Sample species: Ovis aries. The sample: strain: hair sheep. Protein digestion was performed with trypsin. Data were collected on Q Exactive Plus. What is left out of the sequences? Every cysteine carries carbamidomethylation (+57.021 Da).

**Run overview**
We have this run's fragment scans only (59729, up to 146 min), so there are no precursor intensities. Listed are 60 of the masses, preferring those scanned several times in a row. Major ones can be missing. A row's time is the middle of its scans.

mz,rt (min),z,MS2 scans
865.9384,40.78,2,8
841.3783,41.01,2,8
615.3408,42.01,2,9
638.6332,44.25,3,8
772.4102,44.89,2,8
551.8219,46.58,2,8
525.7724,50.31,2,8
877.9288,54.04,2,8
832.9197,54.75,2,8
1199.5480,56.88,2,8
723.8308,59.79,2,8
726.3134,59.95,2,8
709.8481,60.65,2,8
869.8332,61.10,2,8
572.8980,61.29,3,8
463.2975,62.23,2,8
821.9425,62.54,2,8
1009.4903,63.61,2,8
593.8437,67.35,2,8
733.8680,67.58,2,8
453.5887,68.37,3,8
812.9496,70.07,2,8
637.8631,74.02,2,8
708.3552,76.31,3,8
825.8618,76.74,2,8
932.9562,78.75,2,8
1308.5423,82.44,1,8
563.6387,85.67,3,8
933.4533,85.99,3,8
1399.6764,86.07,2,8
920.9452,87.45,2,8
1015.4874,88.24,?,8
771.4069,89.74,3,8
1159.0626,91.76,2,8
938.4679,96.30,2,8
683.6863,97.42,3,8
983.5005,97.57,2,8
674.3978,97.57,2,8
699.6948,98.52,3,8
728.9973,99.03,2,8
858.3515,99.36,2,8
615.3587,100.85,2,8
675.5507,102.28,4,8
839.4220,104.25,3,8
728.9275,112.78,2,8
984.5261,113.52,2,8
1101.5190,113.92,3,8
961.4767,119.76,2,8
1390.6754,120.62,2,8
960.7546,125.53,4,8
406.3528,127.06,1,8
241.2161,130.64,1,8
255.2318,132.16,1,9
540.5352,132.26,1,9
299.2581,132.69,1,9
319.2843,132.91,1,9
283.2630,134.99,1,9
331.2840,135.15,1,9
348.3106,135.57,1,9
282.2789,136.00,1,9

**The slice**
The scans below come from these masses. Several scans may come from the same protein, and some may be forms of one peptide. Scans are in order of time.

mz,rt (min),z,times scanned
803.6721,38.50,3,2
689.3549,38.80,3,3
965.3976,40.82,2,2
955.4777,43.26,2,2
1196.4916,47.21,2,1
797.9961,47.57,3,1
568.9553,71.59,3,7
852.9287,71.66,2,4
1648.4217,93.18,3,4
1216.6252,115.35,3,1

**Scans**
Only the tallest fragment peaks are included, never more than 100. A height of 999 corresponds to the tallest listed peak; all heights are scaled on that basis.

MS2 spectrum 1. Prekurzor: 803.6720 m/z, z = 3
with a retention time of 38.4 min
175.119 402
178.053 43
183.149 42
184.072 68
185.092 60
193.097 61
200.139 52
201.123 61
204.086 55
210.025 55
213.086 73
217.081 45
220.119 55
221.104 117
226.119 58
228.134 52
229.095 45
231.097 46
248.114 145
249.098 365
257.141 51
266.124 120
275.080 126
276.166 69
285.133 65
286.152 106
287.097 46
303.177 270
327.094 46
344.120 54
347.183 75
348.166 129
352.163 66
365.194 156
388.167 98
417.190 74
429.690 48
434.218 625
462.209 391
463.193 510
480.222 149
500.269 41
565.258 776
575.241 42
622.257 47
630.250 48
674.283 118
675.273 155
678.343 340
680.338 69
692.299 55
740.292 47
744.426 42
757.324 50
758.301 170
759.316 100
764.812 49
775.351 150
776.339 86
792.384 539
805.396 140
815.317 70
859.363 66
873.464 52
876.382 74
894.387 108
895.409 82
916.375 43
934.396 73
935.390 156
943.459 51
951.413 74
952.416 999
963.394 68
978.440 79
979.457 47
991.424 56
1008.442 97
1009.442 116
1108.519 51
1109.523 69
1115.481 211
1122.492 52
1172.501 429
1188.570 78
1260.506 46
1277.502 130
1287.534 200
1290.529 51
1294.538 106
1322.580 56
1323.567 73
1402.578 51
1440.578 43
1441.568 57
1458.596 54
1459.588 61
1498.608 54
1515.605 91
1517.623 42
Matches:
1) QHVDPDTTGGNDGYCNLMMQR | 99%
Peak labels: y(1) = 175.119; DP-CO internal = 185.092; NL-CO internal = 200.139; DP internal = 213.086; DT internal = 217.081; NL internal = 228.134; GGN internal = 229.095; b(2)-H2O = 248.114; b(2)-NH3 = 249.098; b(2) = 266.124; CN internal = 275.080; y(2)-NH3 = 286.152; GND internal = 287.097; y(2) = 303.177; GGND internal = 344.120; b(3)-H2O = 347.183; b(3)-NH3 = 348.166; HVD internal = 352.163; b(3) = 365.194; b(7)-H2O^2 = 388.167; y(3)-NH3 = 417.190; y(3) = 434.218; b(4)-H2O = 462.209; b(4)-NH3 = 463.193; b(4) = 480.222; y(4) = 565.258; b(6)-H2O = 674.283; b(6)-NH3 = 675.273; y(5) = 678.343; b(6) = 692.299; y(13)^2 = 758.301; y(6) = 792.384; y(15)^2 = 859.363; b(8)-H2O = 876.382; b(8) = 894.387; b(9)-NH3 = 934.396; y(7)-NH3 = 935.390; b(9) = 951.413; y(7) = 952.416; b(10)-NH3 = 991.424; b(10) = 1008.442; b(10) iso1 = 1009.442; y(8) = 1115.481; b(11) = 1122.492; y(9) = 1172.501; b(13)-NH3 = 1277.502; y(10) = 1287.534; b(13) = 1294.538; b(14)-NH3 = 1440.578; y(12)-NH3 = 1441.568; y(12) = 1458.596; y(12) iso1 = 1459.588; y(13)-NH3 = 1498.608; y(13) = 1515.605

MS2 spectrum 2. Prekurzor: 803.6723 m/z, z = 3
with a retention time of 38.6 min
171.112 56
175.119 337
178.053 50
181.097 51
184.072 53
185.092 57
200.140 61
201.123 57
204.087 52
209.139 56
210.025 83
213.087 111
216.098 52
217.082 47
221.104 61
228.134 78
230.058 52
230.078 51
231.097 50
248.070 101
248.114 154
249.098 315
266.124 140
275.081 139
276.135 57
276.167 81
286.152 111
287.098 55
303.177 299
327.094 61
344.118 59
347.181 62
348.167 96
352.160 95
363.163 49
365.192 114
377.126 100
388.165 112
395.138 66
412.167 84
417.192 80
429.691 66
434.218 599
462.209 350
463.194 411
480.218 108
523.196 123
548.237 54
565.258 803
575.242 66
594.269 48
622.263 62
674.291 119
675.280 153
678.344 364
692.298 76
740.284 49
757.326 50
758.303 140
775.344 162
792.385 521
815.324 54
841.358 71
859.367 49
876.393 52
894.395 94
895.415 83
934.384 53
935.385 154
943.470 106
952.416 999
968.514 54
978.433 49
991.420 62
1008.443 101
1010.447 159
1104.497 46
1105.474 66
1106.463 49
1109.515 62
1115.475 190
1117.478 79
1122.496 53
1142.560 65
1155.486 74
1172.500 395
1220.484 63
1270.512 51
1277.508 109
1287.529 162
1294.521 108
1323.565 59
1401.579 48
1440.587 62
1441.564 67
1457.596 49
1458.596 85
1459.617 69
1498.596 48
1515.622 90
The same precursor as scan 1 and at about the same time. Shared peaks include scan 1's y(7), y(8), y(9), y(10), y(12), y(13), y(13)^2 and y(15)^2.
Matches:
1) QHVDPDTTGGNDGYCNLMMQR | 99%
Peak labels: y(1) = 175.119; DP-CO internal = 185.092; NL-CO internal = 200.140; DP internal = 213.087; TGG internal = 216.098; DT internal = 217.082; NL internal = 228.134; ND internal = 230.078; b(2)-H2O = 248.114; b(2)-NH3 = 249.098; b(2) = 266.124; CN internal = 275.081; y(2)-NH3 = 286.152; GND internal = 287.098; y(2) = 303.177; GGND internal = 344.118; b(3)-H2O = 347.181; b(3)-NH3 = 348.167; HVD internal = 352.160; b(3) = 365.192; b(7)-H2O^2 = 388.165; y(3)-NH3 = 417.192; y(3) = 434.218; b(4)-H2O = 462.209; b(4)-NH3 = 463.194; b(4) = 480.218; y(4)-NH3 = 548.237; y(4) = 565.258; b(6)-H2O = 674.291; b(6)-NH3 = 675.280; y(5) = 678.344; b(6) = 692.298; y(13)^2 = 758.303; b(7)-H2O = 775.344; y(6) = 792.385; y(15)^2 = 859.367; b(8)-H2O = 876.393; b(8) = 894.395; b(9)-NH3 = 934.384; y(7)-NH3 = 935.385; y(7) = 952.416; b(10)-NH3 = 991.420; b(10) = 1008.443; y(8) = 1115.475; b(11) = 1122.496; y(9)-NH3 = 1155.486; y(9) = 1172.500; b(12)-NH3 = 1220.484; y(10)-NH3 = 1270.512; b(13)-NH3 = 1277.508; y(10) = 1287.529; b(13) = 1294.521; y(11) = 1401.579; b(14)-NH3 = 1440.587; y(12)-NH3 = 1441.564; b(14) = 1457.596; y(12) = 1458.596; y(13)-NH3 = 1498.596; y(13) = 1515.622

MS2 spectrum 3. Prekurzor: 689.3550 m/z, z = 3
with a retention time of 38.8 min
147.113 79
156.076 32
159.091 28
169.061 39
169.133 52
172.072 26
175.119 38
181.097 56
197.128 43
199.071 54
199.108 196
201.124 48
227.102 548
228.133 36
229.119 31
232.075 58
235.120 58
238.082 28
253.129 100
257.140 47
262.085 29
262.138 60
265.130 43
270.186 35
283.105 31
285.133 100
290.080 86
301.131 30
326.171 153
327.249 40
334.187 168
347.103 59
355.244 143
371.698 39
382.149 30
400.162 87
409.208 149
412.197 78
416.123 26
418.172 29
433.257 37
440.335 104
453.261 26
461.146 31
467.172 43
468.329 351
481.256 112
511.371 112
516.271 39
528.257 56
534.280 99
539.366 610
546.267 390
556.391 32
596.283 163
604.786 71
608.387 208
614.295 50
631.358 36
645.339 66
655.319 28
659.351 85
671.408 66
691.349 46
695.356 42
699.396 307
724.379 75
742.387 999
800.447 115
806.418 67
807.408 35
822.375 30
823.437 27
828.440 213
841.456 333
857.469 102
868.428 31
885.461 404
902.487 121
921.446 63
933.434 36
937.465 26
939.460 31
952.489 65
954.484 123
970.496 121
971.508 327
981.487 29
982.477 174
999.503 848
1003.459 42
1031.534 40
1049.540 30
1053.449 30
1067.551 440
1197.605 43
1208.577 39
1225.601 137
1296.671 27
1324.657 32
Matches:
1) RVVIACEGNPEVPVHFDK | 99%
Peak labels: y(1) = 147.113; VP-CO internal = 169.133; GN internal = 172.072; VP internal = 197.128; PE-CO internal = 199.108; EV-CO internal = 201.124; PE internal = 227.102; EV internal = 229.119; AC internal = 232.075; HF-CO internal = 257.140; CE-CO internal = 262.085; y(2) = 262.138; b(5)^2 = 270.186; HF internal = 285.133; CE internal = 290.080; PEV internal = 326.171; a(3) = 327.249; PVH internal = 334.187; CEG internal = 347.103; b(3) = 355.244; y(6)^2 = 371.698; HFD internal = 400.162; y(3) = 409.208; VPVH internal = 433.257; a(4) = 440.335; CEGN internal = 461.146; b(4) = 468.329; PVHF internal = 481.256; a(5) = 511.371; y(4)-H2O = 528.257; y(9)^2 = 534.280; b(5) = 539.366; y(4) = 546.267; PVHFD internal = 596.283; b(11)-NH3^2 = 604.786; y(5) = 645.339; PEVPVH internal = 659.351; b(6) = 699.396; y(6)-H2O = 724.379; y(6) = 742.387; a(7) = 800.447; b(7) = 828.440; y(7) = 841.456; a(8) = 857.469; b(8)-NH3 = 868.428; b(8) = 885.461; y(8)-H2O = 952.489; y(8) = 970.496; a(9) = 971.508; b(9)-H2O = 981.487; b(9)-NH3 = 982.477; b(9) = 999.503; y(9)-H2O = 1049.540; y(9) = 1067.551; a(11) = 1197.605; b(11)-NH3 = 1208.577; b(11) = 1225.601; a(12) = 1296.671; b(12) = 1324.657

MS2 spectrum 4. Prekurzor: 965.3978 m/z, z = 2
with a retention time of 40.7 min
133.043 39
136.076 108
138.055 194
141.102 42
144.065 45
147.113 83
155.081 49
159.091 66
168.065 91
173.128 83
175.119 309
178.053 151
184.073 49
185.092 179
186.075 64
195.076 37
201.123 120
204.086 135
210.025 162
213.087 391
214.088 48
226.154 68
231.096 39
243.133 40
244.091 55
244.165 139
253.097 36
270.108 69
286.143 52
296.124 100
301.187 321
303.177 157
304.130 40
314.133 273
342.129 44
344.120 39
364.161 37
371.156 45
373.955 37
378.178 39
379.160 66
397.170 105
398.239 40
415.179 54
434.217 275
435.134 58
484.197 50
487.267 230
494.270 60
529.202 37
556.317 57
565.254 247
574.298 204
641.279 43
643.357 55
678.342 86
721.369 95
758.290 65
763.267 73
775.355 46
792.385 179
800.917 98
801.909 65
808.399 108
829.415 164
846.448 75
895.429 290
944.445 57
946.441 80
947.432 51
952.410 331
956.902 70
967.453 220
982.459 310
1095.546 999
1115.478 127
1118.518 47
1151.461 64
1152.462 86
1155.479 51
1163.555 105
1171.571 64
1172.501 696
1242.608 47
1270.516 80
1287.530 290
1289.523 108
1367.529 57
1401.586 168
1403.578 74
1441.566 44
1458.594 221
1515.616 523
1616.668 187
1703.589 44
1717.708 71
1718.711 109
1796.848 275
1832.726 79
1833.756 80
Relative to scan 1, the neutral mass is about 479.21 Da lighter. Shared peaks include that scan's y(5), y(6), y(7), y(8), y(9), y(10), y(12) and y(13). Shifted by that mass: that scan's b(6) to 213.087 (b(2) here), b(8) to 415.179 (b(4) here).
Matches:
1) PDTTGGNDGYCNLMMQR | 99%
Peak labels: imm(C(cam)) = 133.043; imm(Y) = 136.076; y(1) = 175.119; a(2) = 185.092; b(2)-H2O = 195.076; b(2) = 213.087; b(2) iso1 = 214.088; a(3) = 286.143; b(3)-H2O = 296.124; y(2) = 303.177; b(3) = 314.133; GGND internal = 344.120; b(4)-H2O = 397.170; b(4) = 415.179; y(3) = 434.217; y(4) = 565.254; y(5) = 678.342; b(8) = 758.290; y(6)-NH3 = 775.355; y(6) = 792.385; y(7) = 952.410; y(8) = 1115.478; y(9)-NH3 = 1155.479; y(9) = 1172.501; y(10)-NH3 = 1270.516; y(10) = 1287.530; y(11) = 1401.586; y(12)-NH3 = 1441.566; y(12) = 1458.594; y(13) = 1515.616; y(14) = 1616.668; y(15) = 1717.708; y(15) iso1 = 1718.711; y(16) = 1832.726

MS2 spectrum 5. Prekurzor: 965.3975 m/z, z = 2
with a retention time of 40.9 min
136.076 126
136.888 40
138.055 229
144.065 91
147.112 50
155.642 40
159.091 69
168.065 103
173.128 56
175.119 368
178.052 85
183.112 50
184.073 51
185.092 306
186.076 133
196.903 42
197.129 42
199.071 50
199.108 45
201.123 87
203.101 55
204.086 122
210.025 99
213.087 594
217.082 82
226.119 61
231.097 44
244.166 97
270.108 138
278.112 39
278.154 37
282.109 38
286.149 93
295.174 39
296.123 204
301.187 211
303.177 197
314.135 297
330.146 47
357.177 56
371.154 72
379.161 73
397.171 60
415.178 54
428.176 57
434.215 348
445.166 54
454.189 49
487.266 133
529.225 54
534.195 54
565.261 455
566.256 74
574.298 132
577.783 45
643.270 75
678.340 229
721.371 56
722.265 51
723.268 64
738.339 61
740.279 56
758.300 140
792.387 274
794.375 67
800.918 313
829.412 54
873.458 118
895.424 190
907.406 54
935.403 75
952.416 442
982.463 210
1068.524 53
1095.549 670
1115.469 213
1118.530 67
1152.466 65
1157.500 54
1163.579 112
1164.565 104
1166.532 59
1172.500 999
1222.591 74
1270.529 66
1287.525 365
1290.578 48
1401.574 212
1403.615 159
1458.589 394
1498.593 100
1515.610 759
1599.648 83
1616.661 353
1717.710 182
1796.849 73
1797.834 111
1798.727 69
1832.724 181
Same precursor as scan 4 and at about the same time. The peaks in common include that scan's y(9), y(10), y(11), y(12), y(13), y(14), y(15) and y(16).
Matches:
1) PDTTGGNDGYCNLMMQR | 99%
Peak labels: imm(Y) = 136.076; y(1) = 175.119; a(2) = 185.092; DT-H2O internal = 199.071; TT internal = 203.101; b(2) = 213.087; DT internal = 217.082; y(2)-NH3 = 286.149; b(3)-H2O = 296.123; y(2) = 303.177; b(3) = 314.135; b(4)-H2O = 397.171; b(4) = 415.178; y(3) = 434.215; b(5)-H2O = 454.189; b(6) = 529.225; y(4) = 565.261; b(7) = 643.270; y(5) = 678.340; b(8)-H2O = 740.279; b(8) = 758.300; y(6) = 792.387; y(7) = 952.416; y(8) = 1115.469; y(9) = 1172.500; y(10) = 1287.525; y(11) = 1401.574; y(12) = 1458.589; y(13)-NH3 = 1498.593; y(13) = 1515.610; y(14)-NH3 = 1599.648; y(14) = 1616.661; y(15) = 1717.710; y(16) = 1832.724

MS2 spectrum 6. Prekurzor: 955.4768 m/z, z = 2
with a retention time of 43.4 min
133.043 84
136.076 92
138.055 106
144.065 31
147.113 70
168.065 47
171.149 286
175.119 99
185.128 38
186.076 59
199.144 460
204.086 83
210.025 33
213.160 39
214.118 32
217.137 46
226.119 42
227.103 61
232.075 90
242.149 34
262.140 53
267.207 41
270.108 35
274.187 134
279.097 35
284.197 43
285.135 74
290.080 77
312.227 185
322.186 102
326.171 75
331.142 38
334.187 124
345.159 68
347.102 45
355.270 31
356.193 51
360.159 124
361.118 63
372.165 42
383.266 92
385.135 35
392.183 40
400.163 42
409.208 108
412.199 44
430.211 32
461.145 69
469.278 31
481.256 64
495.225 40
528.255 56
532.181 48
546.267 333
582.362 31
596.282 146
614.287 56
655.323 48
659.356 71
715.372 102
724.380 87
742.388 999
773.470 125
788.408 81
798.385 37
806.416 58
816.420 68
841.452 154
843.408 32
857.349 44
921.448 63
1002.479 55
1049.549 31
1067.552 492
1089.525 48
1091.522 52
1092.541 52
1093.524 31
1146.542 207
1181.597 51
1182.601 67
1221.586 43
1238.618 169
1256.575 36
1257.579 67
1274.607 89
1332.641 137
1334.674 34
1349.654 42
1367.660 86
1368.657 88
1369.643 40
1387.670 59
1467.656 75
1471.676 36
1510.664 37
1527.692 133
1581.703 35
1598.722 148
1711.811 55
Against scan 3, the neutral mass is about 156.10 Da lighter. The peaks in common include scan 3's y(1), y(2), y(3), y(4), y(6), y(7) and y(9). Shifted by that mass: scan 3's b(3) to 199.144 (b(2) here), b(4) to 312.227 (b(3) here), b(5) to 383.266 (b(4) here), b(9) to 843.408 (b(8) here).
Matches:
1) VVIACEGNPEVPVHFDK | 99%
Peak labels: imm(C(cam)) = 133.043; y(1) = 147.113; a(2) = 171.149; IA internal = 185.128; b(2) = 199.144; VI internal = 213.160; PE internal = 227.103; AC internal = 232.075; y(2) = 262.140; VIA internal = 284.197; HF internal = 285.135; CE internal = 290.080; b(3) = 312.227; PEV internal = 326.171; PVH internal = 334.187; IAC internal = 345.159; CEG internal = 347.102; a(4) = 355.270; ACE internal = 361.118; b(4) = 383.266; y(3)-NH3 = 392.183; HFD internal = 400.163; y(3) = 409.208; CEGN internal = 461.145; PVHF internal = 481.256; y(4)-H2O = 528.255; y(4) = 546.267; PVHFD internal = 596.282; PEVPVH internal = 659.356; y(6)-H2O = 724.380; y(6) = 742.388; y(7) = 841.452; b(8) = 843.408; y(9)-H2O = 1049.549; y(9) = 1067.552; y(10) = 1181.597; y(10) iso1 = 1182.601; y(11)-NH3 = 1221.586; y(11) = 1238.618; y(12)-H2O = 1349.654; y(12) = 1367.660; y(12) iso1 = 1368.657; y(13)-NH3 = 1510.664; y(13) = 1527.692; y(14)-NH3 = 1581.703; y(14) = 1598.722; y(15) = 1711.811

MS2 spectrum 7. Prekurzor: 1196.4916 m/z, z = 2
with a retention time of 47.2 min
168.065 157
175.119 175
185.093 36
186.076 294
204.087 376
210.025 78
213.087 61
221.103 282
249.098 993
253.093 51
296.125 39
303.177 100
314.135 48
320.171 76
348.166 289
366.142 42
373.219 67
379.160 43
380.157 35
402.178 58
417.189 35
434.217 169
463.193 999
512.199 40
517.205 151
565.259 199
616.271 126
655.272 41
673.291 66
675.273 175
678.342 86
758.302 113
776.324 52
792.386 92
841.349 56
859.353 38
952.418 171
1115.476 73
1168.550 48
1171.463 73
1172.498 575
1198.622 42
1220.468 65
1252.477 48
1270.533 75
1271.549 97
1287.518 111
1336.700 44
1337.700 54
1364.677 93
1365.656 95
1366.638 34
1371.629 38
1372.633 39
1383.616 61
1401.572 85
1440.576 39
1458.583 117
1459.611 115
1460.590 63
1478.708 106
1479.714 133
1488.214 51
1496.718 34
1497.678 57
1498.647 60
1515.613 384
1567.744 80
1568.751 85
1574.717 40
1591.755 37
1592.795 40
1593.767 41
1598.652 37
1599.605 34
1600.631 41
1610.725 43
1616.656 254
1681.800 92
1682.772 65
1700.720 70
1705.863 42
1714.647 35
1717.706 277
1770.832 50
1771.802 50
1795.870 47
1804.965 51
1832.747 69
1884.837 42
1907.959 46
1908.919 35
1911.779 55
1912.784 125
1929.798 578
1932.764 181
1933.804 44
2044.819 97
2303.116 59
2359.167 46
Against scan 1, the neutral mass is about 17.03 Da lighter. Recurring here: that scan's y(7), y(8), y(9), y(10), y(12), y(13), y(13)^2 and y(15)^2. Moved by the same mass: that scan's b(2) to 249.098, b(3) to 348.166, b(4) to 463.193, b(6) to 675.273.
Matches:
1) [Gln->pyro-Glu]-QHVDPDTTGGNDGYCNLMMQR | 99%
Peak labels: y(1) = 175.119; DP-CO internal = 185.093; DP internal = 213.087; a(2) = 221.103; b(2) = 249.098; PDT-H2O internal = 296.125; y(2) = 303.177; PDT internal = 314.135; a(3) = 320.171; b(3) = 348.166; y(3)-NH3 = 417.189; y(3) = 434.217; b(4) = 463.193; y(4) = 565.259; b(6) = 675.273; y(5) = 678.342; y(13)^2 = 758.302; b(7) = 776.324; y(6) = 792.386; y(15)^2 = 859.353; y(7) = 952.418; y(8) = 1115.476; y(9) = 1172.498; b(12) = 1220.468; y(10) = 1287.518; y(11) = 1401.572; b(14) = 1440.576; y(12) = 1458.583; y(13) = 1515.613; y(14)-H2O = 1598.652; y(14) = 1616.656; b(16) = 1714.647; y(15) = 1717.706; y(16) = 1832.747; y(17)-H2O = 1911.779; y(17)-NH3 = 1912.784; y(17) = 1929.798; y(18) = 2044.819

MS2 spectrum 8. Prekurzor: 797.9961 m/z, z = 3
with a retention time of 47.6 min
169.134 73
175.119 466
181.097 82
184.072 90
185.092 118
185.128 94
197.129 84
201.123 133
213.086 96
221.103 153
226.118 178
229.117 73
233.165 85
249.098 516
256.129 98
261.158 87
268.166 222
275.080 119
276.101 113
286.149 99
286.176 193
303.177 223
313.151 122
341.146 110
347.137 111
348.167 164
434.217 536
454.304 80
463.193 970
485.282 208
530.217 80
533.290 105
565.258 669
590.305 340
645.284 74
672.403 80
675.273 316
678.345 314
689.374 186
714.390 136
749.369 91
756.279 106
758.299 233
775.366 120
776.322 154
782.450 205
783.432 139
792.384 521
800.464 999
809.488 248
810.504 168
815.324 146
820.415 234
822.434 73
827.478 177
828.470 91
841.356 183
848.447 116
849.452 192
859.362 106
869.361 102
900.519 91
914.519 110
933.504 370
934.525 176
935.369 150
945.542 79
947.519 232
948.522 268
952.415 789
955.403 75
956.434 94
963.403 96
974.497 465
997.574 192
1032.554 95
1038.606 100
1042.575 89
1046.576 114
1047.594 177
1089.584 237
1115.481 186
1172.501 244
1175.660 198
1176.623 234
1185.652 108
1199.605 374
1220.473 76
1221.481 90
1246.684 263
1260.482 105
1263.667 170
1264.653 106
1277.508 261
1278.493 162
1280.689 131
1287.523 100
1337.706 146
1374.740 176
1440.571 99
Same neutral mass as scan 7, in a different charge state and at about the same time. The peaks in common include that scan's y(4), y(5), y(6), y(7), y(8), y(9), y(10) and y(15)^2.
Matches:
1) [Gln->pyro-Glu]-QHVDPDTTGGNDGYCNLMMQR | 99%
Peak labels: y(1) = 175.119; a(2) = 221.103; b(2) = 249.098; y(2)-NH3 = 286.149; y(2) = 303.177; b(3) = 348.167; y(3) = 434.217; b(4) = 463.193; y(4) = 565.258; b(6) = 675.273; y(5) = 678.345; y(6)-NH3 = 775.366; b(7) = 776.322; y(6) = 792.384; y(15)^2 = 859.362; y(7) = 952.415; y(8) = 1115.481; y(9) = 1172.501; b(12) = 1220.473; b(12) iso1 = 1221.481; b(13)-NH3 = 1260.482; b(13) = 1277.508; y(10) = 1287.523; b(14) = 1440.571
Looks chimeric with: SSGTSSGVLMVGPNFR (2+, m/z 798.39): y(5) = 590.305; y(6) = 689.374; y(7) = 820.415; y(10) = 1089.584; y(11) = 1176.623

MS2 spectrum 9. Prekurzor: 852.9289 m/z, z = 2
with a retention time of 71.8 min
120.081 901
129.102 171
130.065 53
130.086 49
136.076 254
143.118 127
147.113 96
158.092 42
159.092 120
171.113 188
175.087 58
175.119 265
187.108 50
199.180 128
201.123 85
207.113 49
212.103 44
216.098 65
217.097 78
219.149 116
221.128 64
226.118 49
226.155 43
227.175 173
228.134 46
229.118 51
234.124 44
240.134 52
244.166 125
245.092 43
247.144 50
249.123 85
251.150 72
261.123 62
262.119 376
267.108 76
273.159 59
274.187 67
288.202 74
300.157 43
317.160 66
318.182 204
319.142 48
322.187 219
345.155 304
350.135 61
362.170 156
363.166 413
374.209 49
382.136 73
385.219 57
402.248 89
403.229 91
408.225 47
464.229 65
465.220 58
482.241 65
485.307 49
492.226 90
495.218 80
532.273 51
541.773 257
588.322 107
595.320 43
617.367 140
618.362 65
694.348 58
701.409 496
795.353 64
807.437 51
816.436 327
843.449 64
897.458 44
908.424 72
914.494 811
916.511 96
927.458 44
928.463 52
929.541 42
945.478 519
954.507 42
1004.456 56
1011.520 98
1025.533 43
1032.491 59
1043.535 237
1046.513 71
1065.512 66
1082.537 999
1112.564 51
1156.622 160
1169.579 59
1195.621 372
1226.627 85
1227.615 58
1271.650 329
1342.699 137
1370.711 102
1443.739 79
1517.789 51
Matches:
1) FNTFIHEDLWNIR | 99%
Peak labels: imm(F) = 120.081; y(1)-NH3 = 158.092; imm(W) = 159.092; y(1) = 175.119; DL-CO internal = 201.123; NT internal = 216.098; TF-CO internal = 221.128; NI internal = 228.134; DL internal = 229.118; a(2) = 234.124; b(2)-NH3 = 245.092; TF internal = 249.123; IH internal = 251.150; b(2) = 262.119; HE internal = 267.108; y(2) = 288.202; b(3)-H2O = 345.155; b(3) = 363.166; HED internal = 382.136; y(3)-NH3 = 385.219; y(3) = 402.248; b(4)-H2O = 492.226; IHED internal = 495.218; y(8)^2 = 541.773; y(4) = 588.322; y(5) = 701.409; y(6) = 816.436; y(7) = 945.478; b(8) = 1004.456; y(8)-NH3 = 1065.512; y(8) = 1082.537; y(9) = 1195.621; y(10) = 1342.699; y(11) = 1443.739
Looks chimeric with: AYDEGGTGFLSVADFR (2+, m/z 852.90): y(2) = 322.187; b(3) = 350.135; y(6) = 694.348; y(7) = 807.437; y(8) = 954.507; y(9) = 1011.520

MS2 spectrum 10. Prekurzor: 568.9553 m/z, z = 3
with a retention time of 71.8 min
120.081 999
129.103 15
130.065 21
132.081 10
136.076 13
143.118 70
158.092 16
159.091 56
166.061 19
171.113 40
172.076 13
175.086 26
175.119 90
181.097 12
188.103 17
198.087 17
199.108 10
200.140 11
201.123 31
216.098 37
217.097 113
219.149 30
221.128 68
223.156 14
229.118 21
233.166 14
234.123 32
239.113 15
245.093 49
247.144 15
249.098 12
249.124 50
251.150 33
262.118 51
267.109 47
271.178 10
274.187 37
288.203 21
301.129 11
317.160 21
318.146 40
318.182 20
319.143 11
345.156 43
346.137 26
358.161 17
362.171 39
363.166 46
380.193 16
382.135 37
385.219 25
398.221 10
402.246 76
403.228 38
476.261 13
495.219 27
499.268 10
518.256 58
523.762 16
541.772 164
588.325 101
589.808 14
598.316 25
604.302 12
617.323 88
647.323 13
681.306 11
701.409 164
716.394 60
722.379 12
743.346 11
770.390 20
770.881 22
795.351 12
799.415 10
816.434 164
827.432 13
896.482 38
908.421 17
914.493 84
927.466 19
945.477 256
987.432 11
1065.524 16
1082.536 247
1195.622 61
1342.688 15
Same neutral mass as scan 9, at another charge and at about the same time. Recurring here: scan 9's y(4), y(5), y(6), y(7), y(8), y(8)^2, y(9) and y(10).
Matches:
1) FNTFIHEDLWNIR | 99%
Peak labels: imm(F) = 120.081; y(1)-NH3 = 158.092; imm(W) = 159.091; y(1) = 175.119; NT-CO internal = 188.103; NT-H2O internal = 198.087; DL-CO internal = 201.123; NT internal = 216.098; TF-CO internal = 221.128; IH-CO internal = 223.156; DL internal = 229.118; a(2) = 234.123; HE-CO internal = 239.113; b(2)-NH3 = 245.093; HE-H2O internal = 249.098; TF internal = 249.124; IH internal = 251.150; b(2) = 262.118; HE internal = 267.109; y(2)-NH3 = 271.178; y(2) = 288.203; WN internal = 301.129; b(3)-H2O = 345.156; b(3)-NH3 = 346.137; EDL internal = 358.161; b(3) = 363.166; IHE internal = 380.193; HED internal = 382.135; y(3)-NH3 = 385.219; FIH internal = 398.221; y(3) = 402.246; IHED internal = 495.219; TFIH internal = 499.268; y(8)^2 = 541.772; y(4) = 588.325; y(9)^2 = 598.316; y(5) = 701.409; y(11)^2 = 722.379; b(6)-NH3 = 743.346; y(12)-H2O^2 = 770.390; y(12)-NH3^2 = 770.881; y(6)-NH3 = 799.415; y(6) = 816.434; y(7)-H2O = 927.466; y(7) = 945.477; y(8) = 1082.536; y(9) = 1195.622; y(10) = 1342.688

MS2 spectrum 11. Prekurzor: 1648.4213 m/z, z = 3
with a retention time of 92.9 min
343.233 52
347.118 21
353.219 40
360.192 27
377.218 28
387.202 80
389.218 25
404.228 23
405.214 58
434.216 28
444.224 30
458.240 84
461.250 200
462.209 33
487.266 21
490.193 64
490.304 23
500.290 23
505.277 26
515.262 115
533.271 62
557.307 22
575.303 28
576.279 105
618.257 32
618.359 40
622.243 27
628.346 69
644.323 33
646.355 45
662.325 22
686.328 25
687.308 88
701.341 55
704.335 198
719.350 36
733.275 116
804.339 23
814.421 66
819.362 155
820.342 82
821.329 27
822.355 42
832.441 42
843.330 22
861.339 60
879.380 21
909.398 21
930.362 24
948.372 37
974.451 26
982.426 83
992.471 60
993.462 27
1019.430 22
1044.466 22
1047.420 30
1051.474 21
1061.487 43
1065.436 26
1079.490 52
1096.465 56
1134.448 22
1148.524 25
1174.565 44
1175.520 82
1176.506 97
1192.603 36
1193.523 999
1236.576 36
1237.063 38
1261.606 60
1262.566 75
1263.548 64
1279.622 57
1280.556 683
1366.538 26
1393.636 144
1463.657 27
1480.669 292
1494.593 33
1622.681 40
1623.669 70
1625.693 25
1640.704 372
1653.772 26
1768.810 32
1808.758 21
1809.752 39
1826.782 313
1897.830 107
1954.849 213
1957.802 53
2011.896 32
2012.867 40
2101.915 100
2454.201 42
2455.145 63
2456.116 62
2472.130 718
Matches: none found

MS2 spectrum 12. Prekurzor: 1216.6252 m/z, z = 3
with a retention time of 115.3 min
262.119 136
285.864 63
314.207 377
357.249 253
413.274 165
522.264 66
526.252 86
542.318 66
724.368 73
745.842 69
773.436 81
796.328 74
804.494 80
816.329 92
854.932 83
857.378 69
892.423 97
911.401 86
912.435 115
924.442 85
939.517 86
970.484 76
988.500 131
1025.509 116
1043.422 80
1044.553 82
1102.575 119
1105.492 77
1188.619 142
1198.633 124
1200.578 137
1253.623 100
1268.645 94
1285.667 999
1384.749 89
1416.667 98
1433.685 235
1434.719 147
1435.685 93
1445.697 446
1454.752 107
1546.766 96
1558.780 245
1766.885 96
Matches: unassigned
Several fragments fit a peptide of similar m/z: SLLVEPEGLEKEEIFNFLLCPSGAEASESLPLK (3+, m/z 1215.96): b(3) = 314.207; y(3) = 357.249; b(4) = 413.274; b(5) = 542.318; y(7) = 773.436; y(10) = 1044.553; y(13) = 1285.667; y(14) = 1445.697; y(15) = 1558.780

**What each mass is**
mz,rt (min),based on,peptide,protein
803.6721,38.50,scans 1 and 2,QHVDPDTTGGNDGYCNLMMQR,RNASE4
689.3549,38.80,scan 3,RVVIACEGNPEVPVHFDK,RNASE4
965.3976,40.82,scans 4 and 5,PDTTGGNDGYCNLMMQR,RNASE4
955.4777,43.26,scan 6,VVIACEGNPEVPVHFDK,RNASE4
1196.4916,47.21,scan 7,[Gln->pyro-Glu]-QHVDPDTTGGNDGYCNLMMQR,RNASE4
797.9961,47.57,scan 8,[Gln->pyro-Glu]-QHVDPDTTGGNDGYCNLMMQR,RNASE4
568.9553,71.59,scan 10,FNTFIHEDLWNIR,RNASE4
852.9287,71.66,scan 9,FNTFIHEDLWNIR,RNASE4
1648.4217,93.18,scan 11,not assigned,-
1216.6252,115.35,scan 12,not assigned,-

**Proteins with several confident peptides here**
- Scans 1, 2, 3, 4, 5, 6, 7, 8, 9 and 10: 5 peptides of Ribonuclease A family member 4 (RNASE4, A0AC11E426). These scans cover residues 78-98, 109-121 and 169-186 of its 186 residues.